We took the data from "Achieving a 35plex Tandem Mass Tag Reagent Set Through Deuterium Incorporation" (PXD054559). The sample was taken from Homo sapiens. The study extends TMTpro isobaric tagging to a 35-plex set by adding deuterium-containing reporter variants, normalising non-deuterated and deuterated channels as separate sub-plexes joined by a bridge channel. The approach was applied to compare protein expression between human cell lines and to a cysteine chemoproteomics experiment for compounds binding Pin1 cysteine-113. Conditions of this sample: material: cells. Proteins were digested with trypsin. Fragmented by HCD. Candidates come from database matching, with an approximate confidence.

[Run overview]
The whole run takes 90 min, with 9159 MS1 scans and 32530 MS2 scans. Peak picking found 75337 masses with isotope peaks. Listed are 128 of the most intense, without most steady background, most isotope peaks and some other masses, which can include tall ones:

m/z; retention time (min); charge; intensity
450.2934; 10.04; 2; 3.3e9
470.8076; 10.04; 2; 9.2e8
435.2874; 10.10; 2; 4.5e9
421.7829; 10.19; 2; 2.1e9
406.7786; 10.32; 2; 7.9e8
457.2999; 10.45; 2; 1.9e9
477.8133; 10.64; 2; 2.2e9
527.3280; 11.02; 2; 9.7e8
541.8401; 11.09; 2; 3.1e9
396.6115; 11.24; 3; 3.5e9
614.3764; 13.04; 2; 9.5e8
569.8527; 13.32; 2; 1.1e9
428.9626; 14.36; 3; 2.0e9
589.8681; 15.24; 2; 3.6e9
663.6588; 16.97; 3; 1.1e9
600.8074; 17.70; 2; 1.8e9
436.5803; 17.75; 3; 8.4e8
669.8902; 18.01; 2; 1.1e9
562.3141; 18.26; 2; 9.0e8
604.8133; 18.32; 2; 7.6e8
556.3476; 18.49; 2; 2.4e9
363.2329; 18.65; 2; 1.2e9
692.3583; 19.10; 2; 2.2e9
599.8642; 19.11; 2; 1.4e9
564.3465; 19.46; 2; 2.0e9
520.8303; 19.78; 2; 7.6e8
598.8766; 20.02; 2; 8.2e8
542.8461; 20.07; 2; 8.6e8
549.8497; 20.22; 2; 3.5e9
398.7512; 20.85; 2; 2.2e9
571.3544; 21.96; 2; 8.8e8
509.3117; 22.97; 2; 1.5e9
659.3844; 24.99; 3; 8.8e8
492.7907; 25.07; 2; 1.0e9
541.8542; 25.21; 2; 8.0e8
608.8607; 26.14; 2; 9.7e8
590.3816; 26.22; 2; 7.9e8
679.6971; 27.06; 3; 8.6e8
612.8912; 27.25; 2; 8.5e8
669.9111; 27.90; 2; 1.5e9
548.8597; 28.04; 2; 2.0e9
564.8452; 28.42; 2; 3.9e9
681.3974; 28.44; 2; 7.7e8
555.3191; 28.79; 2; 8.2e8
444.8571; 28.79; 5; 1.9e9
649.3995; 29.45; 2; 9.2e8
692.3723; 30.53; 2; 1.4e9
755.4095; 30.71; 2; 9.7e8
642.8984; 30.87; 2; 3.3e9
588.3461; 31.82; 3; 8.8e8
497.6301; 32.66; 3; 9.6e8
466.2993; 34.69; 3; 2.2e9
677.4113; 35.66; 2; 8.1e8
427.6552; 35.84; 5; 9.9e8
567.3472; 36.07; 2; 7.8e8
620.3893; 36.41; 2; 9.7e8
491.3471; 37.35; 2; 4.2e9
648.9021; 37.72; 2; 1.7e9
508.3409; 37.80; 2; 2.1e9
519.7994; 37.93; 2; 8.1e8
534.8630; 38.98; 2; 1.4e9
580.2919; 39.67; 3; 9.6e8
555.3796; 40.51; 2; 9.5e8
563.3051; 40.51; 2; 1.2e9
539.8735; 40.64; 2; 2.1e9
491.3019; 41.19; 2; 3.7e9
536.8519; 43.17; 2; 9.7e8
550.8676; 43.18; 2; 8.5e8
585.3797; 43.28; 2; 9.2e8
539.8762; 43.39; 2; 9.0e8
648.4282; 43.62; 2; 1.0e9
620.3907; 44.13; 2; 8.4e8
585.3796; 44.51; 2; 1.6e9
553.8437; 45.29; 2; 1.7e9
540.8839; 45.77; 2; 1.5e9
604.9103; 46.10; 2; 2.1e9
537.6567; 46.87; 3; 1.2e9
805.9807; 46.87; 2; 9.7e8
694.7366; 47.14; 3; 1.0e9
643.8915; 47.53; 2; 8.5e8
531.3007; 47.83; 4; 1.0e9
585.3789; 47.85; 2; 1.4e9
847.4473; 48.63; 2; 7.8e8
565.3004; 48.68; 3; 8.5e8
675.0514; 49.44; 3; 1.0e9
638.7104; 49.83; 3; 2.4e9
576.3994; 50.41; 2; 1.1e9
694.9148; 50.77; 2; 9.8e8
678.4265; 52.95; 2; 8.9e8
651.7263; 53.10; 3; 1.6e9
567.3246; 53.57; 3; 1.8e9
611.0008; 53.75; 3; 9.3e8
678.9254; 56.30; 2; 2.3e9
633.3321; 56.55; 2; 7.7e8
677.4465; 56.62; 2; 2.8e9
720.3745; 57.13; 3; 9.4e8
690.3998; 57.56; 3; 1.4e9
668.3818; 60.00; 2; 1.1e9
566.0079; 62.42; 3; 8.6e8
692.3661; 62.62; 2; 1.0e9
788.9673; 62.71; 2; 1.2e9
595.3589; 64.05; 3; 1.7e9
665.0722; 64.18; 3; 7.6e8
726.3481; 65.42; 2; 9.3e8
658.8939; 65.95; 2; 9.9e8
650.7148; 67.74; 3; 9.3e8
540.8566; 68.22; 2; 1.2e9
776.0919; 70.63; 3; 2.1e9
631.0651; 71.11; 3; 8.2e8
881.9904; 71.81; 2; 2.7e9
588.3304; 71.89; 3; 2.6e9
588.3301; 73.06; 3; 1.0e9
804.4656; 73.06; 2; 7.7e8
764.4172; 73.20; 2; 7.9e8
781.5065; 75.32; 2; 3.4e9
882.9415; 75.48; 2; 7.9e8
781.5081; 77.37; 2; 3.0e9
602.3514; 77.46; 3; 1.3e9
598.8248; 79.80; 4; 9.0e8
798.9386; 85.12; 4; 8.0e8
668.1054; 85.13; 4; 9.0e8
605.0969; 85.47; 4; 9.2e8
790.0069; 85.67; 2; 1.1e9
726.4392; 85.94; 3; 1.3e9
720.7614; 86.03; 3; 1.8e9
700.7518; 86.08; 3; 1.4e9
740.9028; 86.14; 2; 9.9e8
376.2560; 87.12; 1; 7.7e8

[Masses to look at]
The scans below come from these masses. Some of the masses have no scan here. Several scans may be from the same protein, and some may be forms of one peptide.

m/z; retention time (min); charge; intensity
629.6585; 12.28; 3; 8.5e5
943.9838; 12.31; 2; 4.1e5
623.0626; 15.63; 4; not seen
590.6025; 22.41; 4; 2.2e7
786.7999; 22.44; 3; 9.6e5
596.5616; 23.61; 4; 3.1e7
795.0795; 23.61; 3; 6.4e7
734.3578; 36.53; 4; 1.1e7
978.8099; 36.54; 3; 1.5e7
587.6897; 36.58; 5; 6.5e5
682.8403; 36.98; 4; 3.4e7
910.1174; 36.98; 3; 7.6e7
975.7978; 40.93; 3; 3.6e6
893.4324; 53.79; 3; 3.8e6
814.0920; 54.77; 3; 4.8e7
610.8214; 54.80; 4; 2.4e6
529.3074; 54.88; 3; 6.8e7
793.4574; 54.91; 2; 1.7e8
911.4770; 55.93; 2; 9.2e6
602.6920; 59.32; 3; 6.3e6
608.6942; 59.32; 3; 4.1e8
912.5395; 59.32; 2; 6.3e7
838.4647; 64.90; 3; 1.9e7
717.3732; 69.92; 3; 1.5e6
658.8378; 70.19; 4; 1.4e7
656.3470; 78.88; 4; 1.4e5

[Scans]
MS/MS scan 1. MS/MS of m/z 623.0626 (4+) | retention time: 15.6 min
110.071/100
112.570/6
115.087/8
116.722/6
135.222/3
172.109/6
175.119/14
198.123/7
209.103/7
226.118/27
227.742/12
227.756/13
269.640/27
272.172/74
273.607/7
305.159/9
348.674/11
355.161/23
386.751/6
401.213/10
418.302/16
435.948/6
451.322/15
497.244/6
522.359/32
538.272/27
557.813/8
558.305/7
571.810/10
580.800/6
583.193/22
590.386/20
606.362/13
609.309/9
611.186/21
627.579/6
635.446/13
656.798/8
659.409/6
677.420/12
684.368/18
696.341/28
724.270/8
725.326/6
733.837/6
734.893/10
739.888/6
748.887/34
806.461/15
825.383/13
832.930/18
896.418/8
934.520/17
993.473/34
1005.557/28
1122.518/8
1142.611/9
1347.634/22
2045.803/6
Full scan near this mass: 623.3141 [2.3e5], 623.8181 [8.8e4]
Peak identities: H immonium (110.071) | y1 (175.119) | int(PQ-CO) (198.123) | int(AH) (209.103) | int(PQ) (226.118) | y4²⁺ (269.640) | y2 (272.172) | y5²⁺ (305.159) | y6²⁺ (348.674) | int(PQE) (355.161) | y3 (401.213) | b1 (418.302) | y9²⁺ (497.244) | y4 (538.272) | b8²⁺ (571.810) | b3 (590.386) | y5 (609.309) | b4-H2O (659.409) | b4 (677.420) | b10²⁺ (684.368) | y6 (696.341) | y13-H2O²⁺ (733.837) | b11-H2O²⁺ (739.888) | b11²⁺ (748.887) | b5 (806.461) | y7 (825.383) | b13²⁺ (832.930) | y8 (896.418) | b6 (934.520) | y9 (993.473) | b7 (1005.557) | y10 (1122.518) | b8 (1142.611) | y12 (1347.634)
Rank 1: [TMTpro]-LTASEQAHPQEPAESAHEPR (prob. 0.99)

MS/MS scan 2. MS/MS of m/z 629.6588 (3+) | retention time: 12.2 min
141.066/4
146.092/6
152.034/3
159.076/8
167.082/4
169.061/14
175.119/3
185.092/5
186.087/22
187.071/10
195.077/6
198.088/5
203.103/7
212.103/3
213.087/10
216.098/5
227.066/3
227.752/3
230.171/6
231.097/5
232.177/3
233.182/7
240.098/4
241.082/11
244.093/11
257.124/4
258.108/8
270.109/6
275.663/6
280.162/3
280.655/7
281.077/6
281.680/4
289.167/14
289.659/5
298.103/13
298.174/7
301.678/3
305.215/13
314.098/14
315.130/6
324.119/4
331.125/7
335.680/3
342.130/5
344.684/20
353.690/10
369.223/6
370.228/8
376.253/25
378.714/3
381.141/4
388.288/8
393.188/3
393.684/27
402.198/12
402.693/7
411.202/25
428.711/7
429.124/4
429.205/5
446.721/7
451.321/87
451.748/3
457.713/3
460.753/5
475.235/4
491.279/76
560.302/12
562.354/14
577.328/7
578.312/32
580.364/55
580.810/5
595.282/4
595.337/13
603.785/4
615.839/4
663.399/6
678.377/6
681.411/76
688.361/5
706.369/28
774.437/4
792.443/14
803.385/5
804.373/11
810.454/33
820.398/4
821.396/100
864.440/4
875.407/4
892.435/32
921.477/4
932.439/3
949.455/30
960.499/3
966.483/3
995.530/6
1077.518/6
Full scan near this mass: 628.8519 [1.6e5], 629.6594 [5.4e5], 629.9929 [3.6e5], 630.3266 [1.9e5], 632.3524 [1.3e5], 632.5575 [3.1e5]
Peak identities: int(DA-CO) (159.076) | int(GQ) (186.087) | int(DA) (187.071) | int(SQ-H2O) (198.088) | int(ET-CO) (203.103) | int(ET-H2O) (213.087) | int(SQ) (216.098) | int(ET) (231.097) | int(QE-H2O) (240.098) | int(QD) (244.093) | int(AGQ) (257.124) | int(QE) (258.108) | y2-H2O²⁺ (281.680) | tag ion (305.215) | int(QDA) (315.130) | int(DSQ) (331.125) | b1 (376.253) | y1 (451.321) | y5-H2O²⁺ (460.753) | b2 (491.279) | b3-H2O (560.302) | y2-H2O (562.354) | b3 (578.312) | y2 (580.364) | y3-H2O (663.399) | a4 (678.377) | y3 (681.411) | b4-H2O (688.361) | b4 (706.369) | y4-H2O (792.443) | b5-H2O (803.385) | b5-NH3 (804.373) | y4 (810.454) | b5 (821.396) | a6 (864.440) | b6-NH3 (875.407) | b6 (892.435) | y5-NH3 (921.477) | b7 (949.455) | y6 (995.530) | b8 (1077.518)
Rank 1: [TMTpro]-ADSQDAGQETEK[TMTpro] (prob. 0.99)

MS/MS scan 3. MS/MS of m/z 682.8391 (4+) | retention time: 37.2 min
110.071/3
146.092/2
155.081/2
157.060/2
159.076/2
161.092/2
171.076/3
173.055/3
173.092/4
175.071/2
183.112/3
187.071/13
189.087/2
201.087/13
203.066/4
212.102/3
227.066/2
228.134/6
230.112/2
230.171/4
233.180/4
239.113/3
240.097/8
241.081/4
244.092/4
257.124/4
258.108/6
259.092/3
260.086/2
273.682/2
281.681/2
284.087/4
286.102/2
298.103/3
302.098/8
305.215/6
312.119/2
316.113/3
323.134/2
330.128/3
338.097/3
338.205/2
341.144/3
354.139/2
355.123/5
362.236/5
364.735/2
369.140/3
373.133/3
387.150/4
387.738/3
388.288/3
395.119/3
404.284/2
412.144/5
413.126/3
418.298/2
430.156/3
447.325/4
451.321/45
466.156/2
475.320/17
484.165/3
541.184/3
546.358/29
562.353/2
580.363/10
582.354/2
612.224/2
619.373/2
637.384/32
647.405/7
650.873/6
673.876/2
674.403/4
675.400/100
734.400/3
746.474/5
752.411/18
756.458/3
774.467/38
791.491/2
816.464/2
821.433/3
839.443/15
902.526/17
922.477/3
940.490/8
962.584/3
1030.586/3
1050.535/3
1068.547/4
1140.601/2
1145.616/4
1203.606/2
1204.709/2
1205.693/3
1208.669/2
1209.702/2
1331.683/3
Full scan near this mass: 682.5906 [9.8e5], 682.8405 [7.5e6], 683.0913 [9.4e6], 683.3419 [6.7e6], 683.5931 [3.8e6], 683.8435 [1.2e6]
Peak identities: int(AT-H2O) (155.081) | int(GE-CO) (159.076) | int(TS-CO) (161.092) | int(TS-H2O) (171.076) | int(DG) (173.055) | int(AT) (173.092) | int(SD-CO) (175.071) | int(GE) (187.071) | int(TS) (189.087) | int(AE) (201.087) | int(SD) (203.066) | int(GAT-H2O) (212.102) | int(VQ) (228.134) | int(GAT) (230.112) | int(GEA-H2O) (240.097) | int(EE-H2O) (241.081) | int(QD) (244.092) | int(QQ) (257.124) | int(GEA) (258.108) | int(EE) (259.092) | int(SDG) (260.086) | y2-H2O²⁺ (281.681) | int(DGE-H2O) (284.087) | int(EEG-H2O) (298.103) | int(DGE) (302.098) | tag ion (305.215) | int(EAE-H2O) (312.119) | int(EEG) (316.113) | int(EAE) (330.128) | b1 (362.236) | int(DGEA) (373.133) | int(GEAE) (387.150) | int(QDGE) (430.156) | a2 (447.325) | y1 (451.321) | b2 (475.320) | b3 (546.358) | y2-H2O (562.353) | y2 (580.363) | y3-H2O (619.373) | y3 (637.384) | a4 (647.405) | b4 (675.400) | y4-H2O (734.400) | a5 (746.474) | y4 (752.411) | b5-H2O (756.458) | b5 (774.467) | y5-H2O (821.433) | y5 (839.443) | b6 (902.526) | y6-H2O (922.477) | y6 (940.490) | b7 (1030.586) | y8-H2O (1050.535) | y8 (1068.547) | b8 (1145.616) | b10 (1331.683)
Rank 1: [TMTpro]-GLAEVQQDGEAEEGATSDGEK[TMTpro] (prob. 0.99)

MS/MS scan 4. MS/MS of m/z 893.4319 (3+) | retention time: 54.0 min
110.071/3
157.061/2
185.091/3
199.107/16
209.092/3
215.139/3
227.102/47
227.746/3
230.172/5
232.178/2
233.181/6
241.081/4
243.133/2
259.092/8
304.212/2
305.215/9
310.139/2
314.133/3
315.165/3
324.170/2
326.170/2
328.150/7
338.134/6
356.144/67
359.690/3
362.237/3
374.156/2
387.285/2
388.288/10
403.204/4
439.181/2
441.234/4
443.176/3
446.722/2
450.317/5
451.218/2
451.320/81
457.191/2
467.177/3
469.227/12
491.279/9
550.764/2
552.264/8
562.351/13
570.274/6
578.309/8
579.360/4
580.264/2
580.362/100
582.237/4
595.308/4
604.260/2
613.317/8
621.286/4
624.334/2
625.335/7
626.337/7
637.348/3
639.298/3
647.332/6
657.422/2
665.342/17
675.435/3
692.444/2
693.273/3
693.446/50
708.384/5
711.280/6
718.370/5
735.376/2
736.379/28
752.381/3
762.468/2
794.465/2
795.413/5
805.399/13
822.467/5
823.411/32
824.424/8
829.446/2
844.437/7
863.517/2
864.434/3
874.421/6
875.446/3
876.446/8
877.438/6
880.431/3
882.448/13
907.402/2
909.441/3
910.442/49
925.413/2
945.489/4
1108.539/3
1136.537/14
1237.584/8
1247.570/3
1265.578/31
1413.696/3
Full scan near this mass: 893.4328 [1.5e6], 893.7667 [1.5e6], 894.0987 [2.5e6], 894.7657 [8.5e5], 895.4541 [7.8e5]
Peak identities: int(SP) (185.091) | int(PE-CO) (199.107) | int(PE-H2O) (209.092) | int(IT) (215.139) | int(PE) (227.102) | int(EE-H2O) (241.081) | int(EI) (243.133) | int(EE) (259.092) | tag ion (305.215) | int(SPE) (314.133) | int(PEE-H2O) (338.134) | int(PEE) (356.144) | b1 (362.237) | int(SPEE) (443.176) | y1 (451.320) | int(PEEI) (469.227) | b2 (491.279) | y2-H2O (562.351) | int(PEEIT) (570.274) | b3 (578.309) | y2 (580.362) | int(PEEPE) (582.237) | a4 (637.348) | b4-H2O (647.332) | b4 (665.342) | y3-H2O (675.435) | y3 (693.446) | a5 (708.384) | int(PEEPEE) (711.280) | b5-H2O (718.370) | b5 (736.379) | a6 (795.413) | b6-H2O (805.399) | b6 (823.411) | y4 (844.437) | a7 (882.448) | b7 (910.442) | y5 (945.489) | a9 (1108.539) | b9 (1136.537) | a10 (1237.584) | b10-H2O (1247.570) | b10 (1265.578)
Rank 1: [TMTpro]-GESSASSPEEPEEITC[Trioxidation]LEK[TMTpro] (prob. 0.90)

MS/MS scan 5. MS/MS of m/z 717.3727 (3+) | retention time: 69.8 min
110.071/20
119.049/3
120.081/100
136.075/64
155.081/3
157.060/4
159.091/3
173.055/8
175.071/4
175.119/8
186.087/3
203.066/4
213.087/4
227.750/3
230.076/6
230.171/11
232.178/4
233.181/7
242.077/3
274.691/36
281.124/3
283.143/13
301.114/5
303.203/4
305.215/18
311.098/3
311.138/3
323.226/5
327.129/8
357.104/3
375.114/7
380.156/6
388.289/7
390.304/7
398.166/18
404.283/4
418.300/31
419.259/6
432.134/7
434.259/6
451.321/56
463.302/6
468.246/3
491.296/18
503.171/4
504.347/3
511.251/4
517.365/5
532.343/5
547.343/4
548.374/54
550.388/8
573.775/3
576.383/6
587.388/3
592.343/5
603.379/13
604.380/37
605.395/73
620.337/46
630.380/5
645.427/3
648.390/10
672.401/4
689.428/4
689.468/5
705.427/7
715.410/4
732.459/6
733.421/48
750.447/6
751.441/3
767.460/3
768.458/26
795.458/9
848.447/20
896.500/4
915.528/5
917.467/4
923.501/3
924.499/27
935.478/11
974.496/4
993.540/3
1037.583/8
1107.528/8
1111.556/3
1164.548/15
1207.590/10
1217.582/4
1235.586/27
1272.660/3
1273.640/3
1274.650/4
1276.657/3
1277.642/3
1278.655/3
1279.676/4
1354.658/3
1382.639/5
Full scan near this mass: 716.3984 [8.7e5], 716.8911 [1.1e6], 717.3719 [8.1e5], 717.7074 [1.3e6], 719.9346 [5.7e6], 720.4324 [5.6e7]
Peak identities: F immonium (120.081) | Y immonium (136.075) | int(GP) (155.081) | W immonium (159.091) | int(GD) (173.055) | int(N[Deamidated]S-CO) (175.071) | int(N[Deamidated]S) (203.066) | int(GDG) (230.076) | y2²⁺ (274.691) | int(FY-CO) (283.143) | int(GDGA) (301.114) | y3²⁺ (303.203) | tag ion (305.215) | int(FY) (311.138) | int(N[Deamidated]SGD) (375.114) | y1 (451.321) | a1 (463.302) | b1 (491.296) | y2 (548.374) | y3-H2O (587.388) | a2 (592.343) | y3 (605.395) | b2 (620.337) | a3 (705.427) | b3-H2O (715.410) | b3 (733.421) | y4-H2O (750.447) | y4 (768.458) | b4 (848.447) | y5 (915.528) | b5-H2O (917.467) | b5 (935.478) | b6-H2O (974.496) | b7 (1107.528) | b8 (1164.548) | a9 (1207.590) | b9-H2O (1217.582) | b9 (1235.586)
Rank 1: [TMTpro]-WELN[Deamidated]SGDGAFYGPK[TMTpro] (prob. 0.99)

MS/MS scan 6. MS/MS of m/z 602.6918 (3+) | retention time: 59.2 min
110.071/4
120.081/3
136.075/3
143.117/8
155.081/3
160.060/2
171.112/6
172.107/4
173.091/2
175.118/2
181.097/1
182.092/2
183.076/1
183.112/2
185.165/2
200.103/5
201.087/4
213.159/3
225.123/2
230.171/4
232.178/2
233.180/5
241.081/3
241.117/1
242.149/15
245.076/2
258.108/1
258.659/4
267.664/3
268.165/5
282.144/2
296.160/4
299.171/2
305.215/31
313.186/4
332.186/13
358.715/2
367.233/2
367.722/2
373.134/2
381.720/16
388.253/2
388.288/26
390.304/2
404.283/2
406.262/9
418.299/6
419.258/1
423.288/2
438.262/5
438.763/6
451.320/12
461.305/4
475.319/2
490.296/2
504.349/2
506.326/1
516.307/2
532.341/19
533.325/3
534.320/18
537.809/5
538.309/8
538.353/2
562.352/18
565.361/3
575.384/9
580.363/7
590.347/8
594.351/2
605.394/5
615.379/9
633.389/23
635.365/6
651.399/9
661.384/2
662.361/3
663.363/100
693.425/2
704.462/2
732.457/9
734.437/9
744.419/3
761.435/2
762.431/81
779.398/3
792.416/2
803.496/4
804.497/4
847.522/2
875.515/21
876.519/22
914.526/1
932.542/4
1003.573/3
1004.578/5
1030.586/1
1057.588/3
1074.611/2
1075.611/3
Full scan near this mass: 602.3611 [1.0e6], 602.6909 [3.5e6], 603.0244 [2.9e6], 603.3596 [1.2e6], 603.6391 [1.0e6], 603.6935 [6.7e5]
Peak identities: no ion series assigned
Rank 1: unidentified

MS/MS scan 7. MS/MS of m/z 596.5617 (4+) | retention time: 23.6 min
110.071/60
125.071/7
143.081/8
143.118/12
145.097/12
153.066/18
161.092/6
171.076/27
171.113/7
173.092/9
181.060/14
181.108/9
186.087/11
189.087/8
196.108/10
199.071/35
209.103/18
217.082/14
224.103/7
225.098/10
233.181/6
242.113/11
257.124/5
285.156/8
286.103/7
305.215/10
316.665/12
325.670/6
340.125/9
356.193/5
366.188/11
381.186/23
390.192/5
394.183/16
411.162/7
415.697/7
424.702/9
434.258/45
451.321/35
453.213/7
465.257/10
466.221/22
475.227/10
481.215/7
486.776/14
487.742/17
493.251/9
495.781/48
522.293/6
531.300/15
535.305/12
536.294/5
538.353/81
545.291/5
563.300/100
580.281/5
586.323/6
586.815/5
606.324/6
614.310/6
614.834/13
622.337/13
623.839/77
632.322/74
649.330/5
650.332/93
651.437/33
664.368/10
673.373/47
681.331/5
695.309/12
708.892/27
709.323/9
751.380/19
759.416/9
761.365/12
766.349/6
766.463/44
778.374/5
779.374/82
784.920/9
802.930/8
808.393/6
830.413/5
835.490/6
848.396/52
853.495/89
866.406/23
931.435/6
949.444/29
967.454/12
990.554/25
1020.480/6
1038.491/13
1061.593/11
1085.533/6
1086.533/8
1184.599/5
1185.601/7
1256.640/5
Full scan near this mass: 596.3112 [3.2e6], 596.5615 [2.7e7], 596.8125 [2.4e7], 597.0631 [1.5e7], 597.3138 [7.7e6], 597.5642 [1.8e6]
Peak identities: H immonium (110.071) | int(AV-CO) (143.118) | int(TA-CO) (145.097) | int(ST-CO) (161.092) | int(ST-H2O) (171.076) | int(AV) (171.113) | int(TA) (173.092) | int(AH-CO) (181.108) | int(GQ) (186.087) | int(ST) (189.087) | int(ES-H2O) (199.071) | int(AH) (209.103) | int(ES) (217.082) | int(HS) (225.098) | int(GQA) (257.124) | int(VGQ) (285.156) | tag ion (305.215) | int(HSD) (340.125) | int(AVGQ) (356.193) | int(GQAH) (394.183) | int(AHSD) (411.162) | b1 (434.258) | y1 (451.321) | int(HSDI) (453.213) | y6-H2O²⁺ (486.776) | y6²⁺ (495.781) | y7-H2O²⁺ (522.293) | y7²⁺ (531.300) | a2 (535.305) | y2 (538.353) | b2-H2O (545.291) | b2 (563.300) | y8-H2O²⁺ (586.323) | y8-NH3²⁺ (586.815) | y9-H2O²⁺ (614.834) | a3 (622.337) | y9²⁺ (623.839) | b3-H2O (632.322) | b3 (650.332) | y3 (651.437) | y10-H2O²⁺ (664.368) | y10²⁺ (673.373) | y11²⁺ (708.892) | a4 (751.380) | y12²⁺ (759.416) | b4-H2O (761.365) | y4 (766.463) | b4 (779.374) | y13²⁺ (802.930) | y5-H2O (835.490) | b5-H2O (848.396) | y5 (853.495) | b5 (866.406) | b6-H2O (949.444) | b6 (967.454) | y6 (990.554) | b7-H2O (1020.480) | b7 (1038.491) | y7 (1061.593)
Rank 1: [TMTpro]-EESESTAVGQAHSDISK[TMTpro] (prob. 0.99)

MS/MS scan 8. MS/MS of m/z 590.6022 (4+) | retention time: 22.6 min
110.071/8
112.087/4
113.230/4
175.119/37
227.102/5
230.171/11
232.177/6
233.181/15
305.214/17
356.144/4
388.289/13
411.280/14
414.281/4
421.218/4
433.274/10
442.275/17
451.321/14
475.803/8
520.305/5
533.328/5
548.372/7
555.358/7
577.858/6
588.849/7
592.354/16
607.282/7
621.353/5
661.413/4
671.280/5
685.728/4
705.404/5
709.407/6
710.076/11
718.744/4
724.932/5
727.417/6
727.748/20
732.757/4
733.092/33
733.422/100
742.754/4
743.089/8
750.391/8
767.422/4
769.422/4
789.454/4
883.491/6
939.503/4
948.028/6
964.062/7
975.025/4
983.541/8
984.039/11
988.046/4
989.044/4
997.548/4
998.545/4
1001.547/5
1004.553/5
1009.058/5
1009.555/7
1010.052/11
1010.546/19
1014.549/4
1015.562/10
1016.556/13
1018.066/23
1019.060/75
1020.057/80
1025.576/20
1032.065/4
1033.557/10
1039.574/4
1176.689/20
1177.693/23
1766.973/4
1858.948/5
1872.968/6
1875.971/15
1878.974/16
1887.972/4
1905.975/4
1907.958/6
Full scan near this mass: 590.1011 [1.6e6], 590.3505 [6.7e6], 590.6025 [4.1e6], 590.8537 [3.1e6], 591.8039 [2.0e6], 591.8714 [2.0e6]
Peak identities: R-NH3 immonium (112.087) | y1 (175.119) | tag ion (305.214) | y4²⁺ (411.280) | b1 (433.274) | y5²⁺ (475.803) | b2 (520.305) | y7²⁺ (588.849) | b3 (621.353) | b4 (750.391) | b8²⁺ (769.422) | y7 (1176.689) | y7+i (1177.693)
Rank 1: [TMTpro]-QSTEK[TMTpro]PEETLK[TMTpro]R as its M+1 isotope (prob. 0.90)

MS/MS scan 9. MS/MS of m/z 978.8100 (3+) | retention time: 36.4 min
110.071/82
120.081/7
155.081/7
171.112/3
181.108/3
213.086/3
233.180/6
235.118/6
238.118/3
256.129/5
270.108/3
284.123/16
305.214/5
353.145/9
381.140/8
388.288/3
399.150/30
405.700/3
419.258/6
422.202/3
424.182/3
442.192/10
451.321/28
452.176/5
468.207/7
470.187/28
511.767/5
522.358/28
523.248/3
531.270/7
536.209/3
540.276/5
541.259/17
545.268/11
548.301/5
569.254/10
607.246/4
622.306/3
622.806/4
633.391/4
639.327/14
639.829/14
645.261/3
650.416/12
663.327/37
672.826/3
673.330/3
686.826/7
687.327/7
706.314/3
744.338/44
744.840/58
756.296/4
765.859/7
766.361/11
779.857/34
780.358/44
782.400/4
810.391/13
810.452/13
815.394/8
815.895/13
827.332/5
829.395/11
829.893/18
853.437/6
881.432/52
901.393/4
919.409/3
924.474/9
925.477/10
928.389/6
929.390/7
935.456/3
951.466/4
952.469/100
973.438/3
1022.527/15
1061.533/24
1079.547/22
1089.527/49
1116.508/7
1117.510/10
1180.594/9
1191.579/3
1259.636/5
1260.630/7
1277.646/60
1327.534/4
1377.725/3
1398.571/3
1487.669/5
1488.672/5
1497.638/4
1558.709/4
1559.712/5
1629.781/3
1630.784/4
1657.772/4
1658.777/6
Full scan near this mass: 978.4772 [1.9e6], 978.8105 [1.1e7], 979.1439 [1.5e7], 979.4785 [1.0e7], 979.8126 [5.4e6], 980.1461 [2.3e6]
Peak identities: H immonium (110.071) | F immonium (120.081) | int(PG) (155.081) | int(AV) (171.112) | int(PD) (213.086) | int(HP) (235.118) | int(PTG-H2O) (238.118) | int(PTG) (256.129) | int(GPD) (270.108) | int(PGE) (284.123) | tag ion (305.214) | int(PGED) (399.150) | b1 (419.258) | y1 (451.321) | int(PTGPD) (468.207) | int(PGEDA) (470.187) | y6²⁺ (511.767) | y2 (522.358) | b2-NH3 (531.270) | y7²⁺ (540.276) | b7²⁺ (545.268) | b2 (548.301) | int(PGEDAV) (569.254) | b9²⁺ (622.306) | b9²⁺+i (622.806) | y3-NH3 (633.391) | y9²⁺ (639.327) | y9²⁺+i (639.829) | y3 (650.416) | b3 (663.327) | b10²⁺ (686.826) | b10²⁺+i (687.327) | b11²⁺ (744.338) | b11²⁺+i (744.840) | b12²⁺ (779.857) | b12²⁺+i (780.358) | a4 (782.400) | b4 (810.391) | y4 (810.452) | b13²⁺ (829.395) | b13²⁺+i (829.893) | a5 (853.437) | b5 (881.432) | a6 (924.474) | y5 (925.477) | b6 (952.469) | y6 (1022.527) | y7-H2O (1061.533) | y7 (1079.547) | b7 (1089.527) | y8 (1180.594) | y9-H2O (1259.636) | y9-NH3 (1260.630) | y9 (1277.646) | b11 (1487.669) | b11+i (1488.672) | b12 (1558.709) | b12+i (1559.712) | a13 (1629.781) | a13+i (1630.784) | b13 (1657.772) | b13+i (1658.777)
Rank 1: [TMTpro]-NEDFAAHPGEDAVPTGPDC[Carbamidomethyl]QAK[TMTpro] (prob. 0.99)

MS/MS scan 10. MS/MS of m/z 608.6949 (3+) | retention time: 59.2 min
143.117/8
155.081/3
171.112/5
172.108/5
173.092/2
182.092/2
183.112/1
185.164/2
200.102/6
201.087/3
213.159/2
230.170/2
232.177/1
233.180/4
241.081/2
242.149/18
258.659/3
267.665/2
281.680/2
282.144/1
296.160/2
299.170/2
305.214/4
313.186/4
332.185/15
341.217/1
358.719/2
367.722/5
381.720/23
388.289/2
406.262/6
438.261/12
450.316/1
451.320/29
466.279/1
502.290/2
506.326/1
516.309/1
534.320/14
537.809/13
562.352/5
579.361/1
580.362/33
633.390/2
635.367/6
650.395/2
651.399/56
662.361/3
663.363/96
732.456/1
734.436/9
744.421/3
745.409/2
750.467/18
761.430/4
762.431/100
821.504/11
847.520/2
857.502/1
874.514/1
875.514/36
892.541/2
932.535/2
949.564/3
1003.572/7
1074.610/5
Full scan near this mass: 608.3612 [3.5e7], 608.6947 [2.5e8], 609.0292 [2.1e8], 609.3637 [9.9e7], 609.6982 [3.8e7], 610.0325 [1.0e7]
Peak identities: int(AV-CO) (143.117) | int(AV) (171.112) | int(QA-CO) (172.108) | int(AE-CO) (173.092) | int(VL-CO) (185.164) | int(QA) (200.102) | int(AE) (201.087) | int(VL) (213.159) | int(LQ) (242.149) | y2-H2O²⁺ (281.680) | int(QAV) (299.170) | tag ion (305.214) | int(LQA) (313.186) | int(VLQ) (341.217) | b1 (406.262) | y1 (451.320) | y6-H2O²⁺ (466.279) | a2 (506.326) | b2-H2O (516.309) | b2 (534.320) | y2-H2O (562.352) | y2 (580.362) | y3-H2O (633.390) | a3 (635.367) | y3 (651.399) | b3 (663.363) | y4-H2O (732.456) | a4 (734.436) | b4-H2O (744.421) | b4-NH3 (745.409) | y4 (750.467) | b4 (762.431) | y5 (821.504) | a5 (847.520) | b5-H2O (857.502) | b5 (875.514) | y6-NH3 (932.535) | y6 (949.564) | b6 (1003.572) | b7 (1074.610)
Rank 1: [TMTpro]-TQEVLQAVAEK[TMTpro] (prob. 0.99)

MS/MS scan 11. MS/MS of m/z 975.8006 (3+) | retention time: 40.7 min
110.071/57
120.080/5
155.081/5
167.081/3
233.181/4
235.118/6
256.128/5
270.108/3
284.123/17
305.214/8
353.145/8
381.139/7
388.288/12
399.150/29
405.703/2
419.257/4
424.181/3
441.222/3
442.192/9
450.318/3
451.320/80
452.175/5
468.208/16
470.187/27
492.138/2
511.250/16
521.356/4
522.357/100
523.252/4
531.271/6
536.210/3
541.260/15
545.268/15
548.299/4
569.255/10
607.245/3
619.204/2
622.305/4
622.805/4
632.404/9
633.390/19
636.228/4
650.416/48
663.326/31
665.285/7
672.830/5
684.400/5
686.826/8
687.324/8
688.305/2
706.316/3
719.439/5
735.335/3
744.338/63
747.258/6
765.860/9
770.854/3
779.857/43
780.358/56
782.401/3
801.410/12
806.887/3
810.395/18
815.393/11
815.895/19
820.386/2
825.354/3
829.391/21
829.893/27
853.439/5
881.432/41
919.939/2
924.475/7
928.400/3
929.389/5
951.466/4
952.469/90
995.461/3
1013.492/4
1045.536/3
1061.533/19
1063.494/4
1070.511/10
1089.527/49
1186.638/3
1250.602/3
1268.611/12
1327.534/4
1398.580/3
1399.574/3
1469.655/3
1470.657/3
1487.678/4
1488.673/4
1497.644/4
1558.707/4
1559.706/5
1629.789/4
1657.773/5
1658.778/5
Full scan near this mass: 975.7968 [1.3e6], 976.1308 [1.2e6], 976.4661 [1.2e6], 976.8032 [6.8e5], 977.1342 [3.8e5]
Compared with scan 9, this peptide measures about 9.03 Da lighter. Shared peaks include scan 9's b11²⁺, b12, b12²⁺, b13, b13²⁺, y1, y2 and y3. Shifted by that mass: scan 9's y4 to 801.410, y6 to 1013.492, y7 to 1070.511, y9 to 1268.611.
Peak identities: H immonium (110.071) | F immonium (120.080) | int(PG) (155.081) | int(HP) (235.118) | int(PTG) (256.128) | int(GPD) (270.108) | int(PGE) (284.123) | tag ion (305.214) | int(PGED) (399.150) | b1 (419.257) | y1 (451.320) | int(PTGPD) (468.208) | int(PGEDA) (470.187) | int(PDC[Trioxidation]Q) (492.138) | y2 (522.357) | b2-NH3 (531.271) | b7²⁺ (545.268) | b2 (548.299) | int(PGEDAV) (569.255) | int(PTGPDC[Trioxidation]) (619.204) | b9²⁺ (622.305) | b9²⁺+i (622.805) | y3-H2O (632.404) | y3-NH3 (633.390) | y3 (650.416) | b3 (663.326) | b10²⁺ (686.826) | b10²⁺+i (687.324) | b11-H2O²⁺ (735.335) | b11²⁺ (744.338) | b12-H2O²⁺ (770.854) | b12²⁺ (779.857) | b12²⁺+i (780.358) | a4 (782.401) | y4 (801.410) | b4 (810.395) | b13-H2O²⁺ (820.386) | b13²⁺ (829.391) | b13²⁺+i (829.893) | a5 (853.439) | b5 (881.432) | a6 (924.475) | b6 (952.469) | y6 (1013.492) | a7 (1061.533) | y7 (1070.511) | b7 (1089.527) | y9-H2O (1250.602) | y9 (1268.611) | b11-H2O (1469.655) | b11-NH3 (1470.657) | b11 (1487.678) | b11+i (1488.673) | b12 (1558.707) | b12+i (1559.706) | a13 (1629.789) | b13 (1657.773) | b13+i (1658.778)
Rank 1: [TMTpro]-NEDFAAHPGEDAVPTGPDC[Trioxidation]QAK[TMTpro] (prob. 0.90)

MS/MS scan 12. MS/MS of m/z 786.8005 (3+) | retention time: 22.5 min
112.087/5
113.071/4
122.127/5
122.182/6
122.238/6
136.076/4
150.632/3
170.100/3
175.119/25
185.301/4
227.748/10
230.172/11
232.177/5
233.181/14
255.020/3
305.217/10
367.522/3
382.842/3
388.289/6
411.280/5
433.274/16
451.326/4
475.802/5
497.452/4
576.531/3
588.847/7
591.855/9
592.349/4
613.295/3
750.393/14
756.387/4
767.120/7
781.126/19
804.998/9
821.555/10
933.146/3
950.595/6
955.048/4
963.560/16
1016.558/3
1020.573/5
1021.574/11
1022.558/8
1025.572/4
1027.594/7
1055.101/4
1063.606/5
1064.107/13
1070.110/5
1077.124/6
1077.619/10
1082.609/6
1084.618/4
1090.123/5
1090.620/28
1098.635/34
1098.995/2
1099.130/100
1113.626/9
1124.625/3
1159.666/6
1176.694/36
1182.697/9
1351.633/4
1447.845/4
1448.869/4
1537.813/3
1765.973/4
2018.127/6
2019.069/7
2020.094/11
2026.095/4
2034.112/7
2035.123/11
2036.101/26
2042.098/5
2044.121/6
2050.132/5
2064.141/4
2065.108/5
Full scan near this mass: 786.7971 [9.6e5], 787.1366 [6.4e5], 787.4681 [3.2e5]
Peak identities: R-NH3 immonium (112.087) | y1 (175.119) | tag ion (305.217) | y4²⁺ (411.280) | b1 (433.274) | y5²⁺ (475.802) | y7²⁺ (588.847) | b5²⁺ (591.855) | b4 (750.393) | p-NH3³⁺ (781.126) | y8²⁺ (804.998) | y4 (821.555) | y5 (950.595) | y11-NH3²⁺ (955.048) | y11²⁺ (963.560) | y7-NH3 (1159.666) | y7 (1176.694) | b5 (1182.697) | b8 (1537.813)
Rank 1: [TMTpro]-QSTEK[TMTpro]PEETLK[TMTpro]R (prob. 0.98)

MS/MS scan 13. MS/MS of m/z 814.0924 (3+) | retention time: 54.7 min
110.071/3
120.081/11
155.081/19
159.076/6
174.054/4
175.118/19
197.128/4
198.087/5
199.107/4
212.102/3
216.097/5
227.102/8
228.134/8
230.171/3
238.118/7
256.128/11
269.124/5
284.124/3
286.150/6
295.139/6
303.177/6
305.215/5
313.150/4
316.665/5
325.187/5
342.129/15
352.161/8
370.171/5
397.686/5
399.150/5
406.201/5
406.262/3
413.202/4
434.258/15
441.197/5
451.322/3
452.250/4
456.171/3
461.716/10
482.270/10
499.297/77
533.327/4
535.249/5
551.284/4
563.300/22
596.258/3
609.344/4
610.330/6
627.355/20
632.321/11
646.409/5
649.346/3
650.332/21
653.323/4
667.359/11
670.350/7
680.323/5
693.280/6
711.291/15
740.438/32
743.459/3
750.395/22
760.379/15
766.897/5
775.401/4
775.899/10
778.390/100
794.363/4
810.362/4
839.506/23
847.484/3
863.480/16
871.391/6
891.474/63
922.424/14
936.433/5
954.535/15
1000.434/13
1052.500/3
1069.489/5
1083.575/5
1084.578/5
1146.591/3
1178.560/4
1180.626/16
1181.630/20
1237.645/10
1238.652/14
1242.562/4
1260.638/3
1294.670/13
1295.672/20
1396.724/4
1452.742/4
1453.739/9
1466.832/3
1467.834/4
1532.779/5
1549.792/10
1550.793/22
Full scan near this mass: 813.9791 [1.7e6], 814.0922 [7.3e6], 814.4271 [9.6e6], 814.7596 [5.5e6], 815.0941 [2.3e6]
Peak identities: int(PG) (155.081) | int(GT) (159.076) | y1 (175.118) | int(PV) (197.128) | int(SQ-H2O) (198.087) | int(PE-CO) (199.107) | int(GGP) (212.102) | int(SQ) (216.097) | int(PE) (227.102) | int(VQ) (228.134) | int(PGT-H2O) (238.118) | int(PGT) (256.128) | int(GPE) (284.124) | y2-NH3 (286.150) | y2 (303.177) | tag ion (305.215) | int(PGTG) (313.150) | int(QPV) (325.187) | int(PED) (342.129) | int(PGTGG) (370.171) | int(GPED) (399.150) | a1 (406.262) | b1 (434.258) | int(PEDV) (441.197) | y4-NH3 (482.270) | y4 (499.297) | b2 (563.300) | y5-NH3 (610.330) | y5 (627.355) | b3-H2O (632.321) | b3 (650.332) | y6 (740.438) | a4 (750.395) | b4-H2O (760.379) | y15²⁺ (775.401) | b4 (778.390) | y7 (839.506) | a5 (863.480) | b5 (891.474) | y8 (954.535) | y9 (1083.575) | y9+i (1084.578) | b8 (1146.591) | y10 (1180.626) | y10+i (1181.630) | y11 (1237.645) | y11+i (1238.652) | b10 (1260.638) | y12 (1294.670) | y12+i (1295.672) | y14 (1452.742) | y15-NH3 (1532.779) | y15 (1549.792)
Rank 1: [TMTpro]-EESQLPGTGGPEDVLQPVQR (prob. 0.99)

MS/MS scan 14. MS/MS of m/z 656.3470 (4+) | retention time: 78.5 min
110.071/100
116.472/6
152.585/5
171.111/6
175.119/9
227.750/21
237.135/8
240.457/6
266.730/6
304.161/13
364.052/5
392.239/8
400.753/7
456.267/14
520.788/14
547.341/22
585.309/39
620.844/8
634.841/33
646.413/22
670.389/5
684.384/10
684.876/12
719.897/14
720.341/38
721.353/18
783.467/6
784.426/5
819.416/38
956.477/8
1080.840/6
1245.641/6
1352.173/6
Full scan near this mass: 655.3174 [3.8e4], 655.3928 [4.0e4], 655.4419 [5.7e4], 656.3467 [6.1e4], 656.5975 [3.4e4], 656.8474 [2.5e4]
Peak identities: H immonium (110.071) | y2²⁺ (152.585) | int(VA) (171.111) | y1 (175.119) | int(VH) (237.135) | y2 (304.161) | b4²⁺ (392.239) | b5²⁺ (456.267) | b6²⁺ (520.788) | b2 (547.341) | b7²⁺ (585.309) | b8²⁺ (634.841) | b3 (646.413) | b9²⁺ (684.384) | b10²⁺ (719.897) | y6 (720.341) | b4 (783.467) | b11²⁺ (784.426) | y7 (819.416) | y8 (956.477)
Rank 1: [TMTpro]-IEVHQEEVVAEVHVSTVEER (prob. 0.99)

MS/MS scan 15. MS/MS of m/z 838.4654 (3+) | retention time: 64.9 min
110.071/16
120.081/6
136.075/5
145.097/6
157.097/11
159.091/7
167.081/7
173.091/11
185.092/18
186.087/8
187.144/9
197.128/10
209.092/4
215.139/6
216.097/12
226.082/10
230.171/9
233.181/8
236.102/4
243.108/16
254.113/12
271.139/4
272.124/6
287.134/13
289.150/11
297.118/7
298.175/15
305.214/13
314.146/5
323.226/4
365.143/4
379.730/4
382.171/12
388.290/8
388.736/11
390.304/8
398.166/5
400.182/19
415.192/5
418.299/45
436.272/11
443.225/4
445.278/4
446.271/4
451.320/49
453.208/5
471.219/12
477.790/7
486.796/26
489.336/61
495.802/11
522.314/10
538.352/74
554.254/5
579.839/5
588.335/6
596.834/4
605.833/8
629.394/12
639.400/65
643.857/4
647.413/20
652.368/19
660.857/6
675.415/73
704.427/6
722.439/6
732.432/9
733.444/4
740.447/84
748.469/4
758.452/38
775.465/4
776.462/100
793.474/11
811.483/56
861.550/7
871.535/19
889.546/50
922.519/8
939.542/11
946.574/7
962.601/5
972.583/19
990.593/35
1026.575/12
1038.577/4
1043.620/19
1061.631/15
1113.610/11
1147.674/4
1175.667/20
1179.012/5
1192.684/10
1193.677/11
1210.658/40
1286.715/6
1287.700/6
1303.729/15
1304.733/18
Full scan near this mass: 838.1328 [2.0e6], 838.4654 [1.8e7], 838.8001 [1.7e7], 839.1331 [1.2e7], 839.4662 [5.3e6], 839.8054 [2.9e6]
Peak identities: int(TA-CO) (145.097) | int(PS-CO) (157.097) | W immonium (159.091) | int(PS-H2O) (167.081) | int(TA) (173.091) | int(PS) (185.092) | int(AN) (186.087) | int(TL-CO) (187.144) | int(TL-H2O) (197.128) | int(TL) (215.139) | int(SQ) (216.097) | int(NQ) (243.108) | int(PSS-H2O) (254.113) | int(PSS) (272.124) | int(TAN) (287.134) | tag ion (305.214) | int(ANQ) (314.146) | a1 (390.304) | int(QPSS) (400.182) | int(TANQ) (415.192) | b1 (418.299) | y1 (451.320) | int(PSSQA) (471.219) | b2 (489.336) | y2 (538.352) | y9-H2O²⁺ (596.834) | y9²⁺ (605.833) | y3 (639.400) | a3 (647.413) | y10-H2O²⁺ (660.857) | b3 (675.415) | y4-H2O (722.439) | y4 (740.447) | a4 (748.469) | b4-H2O (758.452) | b4 (776.462) | y5-H2O (793.474) | y5 (811.483) | a5 (861.550) | b5-H2O (871.535) | b5 (889.546) | y6-NH3 (922.519) | y6 (939.542) | a6 (962.601) | b6-H2O (972.583) | b6 (990.593) | y7 (1026.575) | b7-H2O (1043.620) | b7 (1061.631) | y8 (1113.610) | a8 (1147.674) | b8 (1175.667) | y9 (1210.658) | b9-NH3 (1286.715) | b9 (1303.729) | b9+i (1304.733)
Rank 1: [TMTpro]-LAWTLTANQPSSQATTSK[TMTpro] (prob. 0.99)

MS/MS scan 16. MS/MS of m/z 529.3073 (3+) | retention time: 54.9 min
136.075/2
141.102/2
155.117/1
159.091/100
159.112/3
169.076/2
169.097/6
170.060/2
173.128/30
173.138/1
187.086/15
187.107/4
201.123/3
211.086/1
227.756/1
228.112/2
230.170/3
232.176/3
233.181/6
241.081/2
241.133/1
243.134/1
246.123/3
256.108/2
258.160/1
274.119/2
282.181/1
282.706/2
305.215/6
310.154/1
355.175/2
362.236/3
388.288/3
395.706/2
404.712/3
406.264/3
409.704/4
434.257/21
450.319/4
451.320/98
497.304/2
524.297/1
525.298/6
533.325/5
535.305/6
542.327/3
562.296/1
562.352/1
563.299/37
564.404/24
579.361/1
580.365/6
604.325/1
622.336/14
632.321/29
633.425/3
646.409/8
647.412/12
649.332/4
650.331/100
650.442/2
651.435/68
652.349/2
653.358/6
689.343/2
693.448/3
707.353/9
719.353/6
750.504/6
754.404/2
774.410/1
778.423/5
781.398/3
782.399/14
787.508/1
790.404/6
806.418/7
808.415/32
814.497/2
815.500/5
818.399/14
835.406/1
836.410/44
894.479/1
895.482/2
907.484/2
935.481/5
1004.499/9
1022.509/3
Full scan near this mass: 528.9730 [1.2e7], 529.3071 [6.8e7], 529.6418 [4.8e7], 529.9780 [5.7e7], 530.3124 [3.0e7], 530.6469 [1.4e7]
Peak identities: W immonium (159.091) | int(VS-CO) (159.112) | int(VS-H2O) (169.097) | int(SI-CO) (173.128) | int(VS) (187.107) | int(SI) (201.123) | int(SW-CO) (246.123) | int(SW-H2O) (256.108) | int(SW) (274.119) | y2²⁺ (282.706) | tag ion (305.215) | a1 (406.264) | b1 (434.257) | y1 (451.320) | a2 (535.305) | b2 (563.299) | y2 (564.404) | a3 (622.336) | b3-H2O (632.321) | y3-H2O (633.425) | b3 (650.331) | y3 (651.435) | y4 (750.504) | a4 (808.415) | b4-H2O (818.399) | b4 (836.410) | a5 (907.484) | b5 (935.481) | b6-H2O (1004.499) | b6 (1022.509)
Rank 1: [TMTpro]-EESWVSIK[TMTpro] (prob. 0.99)

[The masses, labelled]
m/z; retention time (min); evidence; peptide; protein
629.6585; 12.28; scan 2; [TMTpro]-ADSQDAGQETEK[TMTpro]; AKAP12
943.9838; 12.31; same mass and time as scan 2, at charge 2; [TMTpro]-ADSQDAGQETEK[TMTpro]; AKAP12
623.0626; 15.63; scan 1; [TMTpro]-LTASEQAHPQEPAESAHEPR; AKAP12
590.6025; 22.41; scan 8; [TMTpro]-QSTEK[TMTpro]PEETLK[TMTpro]R as its M+1 isotope; AKAP12
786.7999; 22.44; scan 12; [TMTpro]-QSTEK[TMTpro]PEETLK[TMTpro]R; AKAP12
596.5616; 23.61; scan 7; [TMTpro]-EESESTAVGQAHSDISK[TMTpro]; AKAP12
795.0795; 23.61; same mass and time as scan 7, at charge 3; [TMTpro]-EESESTAVGQAHSDISK[TMTpro]; AKAP12
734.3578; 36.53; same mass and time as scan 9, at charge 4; [TMTpro]-NEDFAAHPGEDAVPTGPDC[Carbamidomethyl]QAK[TMTpro]; AKAP12
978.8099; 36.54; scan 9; [TMTpro]-NEDFAAHPGEDAVPTGPDC[Carbamidomethyl]QAK[TMTpro]; AKAP12
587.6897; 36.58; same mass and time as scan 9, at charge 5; [TMTpro]-NEDFAAHPGEDAVPTGPDC[Carbamidomethyl]QAK[TMTpro]; AKAP12
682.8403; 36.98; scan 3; [TMTpro]-GLAEVQQDGEAEEGATSDGEK[TMTpro]; AKAP12
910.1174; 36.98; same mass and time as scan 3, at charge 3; [TMTpro]-GLAEVQQDGEAEEGATSDGEK[TMTpro]; AKAP12
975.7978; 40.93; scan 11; [TMTpro]-NEDFAAHPGEDAVPTGPDC[Trioxidation]QAK[TMTpro]; AKAP12
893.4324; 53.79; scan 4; [TMTpro]-GESSASSPEEPEEITC[Trioxidation]LEK[TMTpro]; AKAP12
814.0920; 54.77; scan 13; [TMTpro]-EESQLPGTGGPEDVLQPVQR; AKAP12
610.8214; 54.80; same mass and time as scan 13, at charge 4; [TMTpro]-EESQLPGTGGPEDVLQPVQR; AKAP12
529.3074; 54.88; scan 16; [TMTpro]-EESWVSIK[TMTpro]; AKAP12
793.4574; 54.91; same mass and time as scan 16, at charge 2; [TMTpro]-EESWVSIK[TMTpro]; AKAP12
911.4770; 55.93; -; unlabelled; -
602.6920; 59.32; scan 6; unlabelled; -
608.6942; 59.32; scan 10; [TMTpro]-TQEVLQAVAEK[TMTpro]; AKAP12
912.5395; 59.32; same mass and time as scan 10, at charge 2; [TMTpro]-TQEVLQAVAEK[TMTpro]; AKAP12
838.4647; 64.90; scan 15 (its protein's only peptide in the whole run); [TMTpro]-LAWTLTANQPSSQATTSK[TMTpro]; TUBGCP3 (rests on one peptide)
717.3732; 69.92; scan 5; [TMTpro]-WELN[Deamidated]SGDGAFYGPK[TMTpro]; TARS1
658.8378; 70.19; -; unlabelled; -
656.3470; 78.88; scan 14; [TMTpro]-IEVHQEEVVAEVHVSTVEER; AKAP12

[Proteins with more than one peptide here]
- Scans 1, 2, 3, 4, 7, 8, 9, 10, 11, 12, 13, 14 and 16: 11 peptides of A-kinase anchor protein 12 (AKAP12, Q02952). These scans cover residues 234-245, 350-369, 408-427, 563-602, 801-808, 1039-1049, 1052-1071, 1461-1482, 1585-1596 and 1616-1632 of its 1782 residues.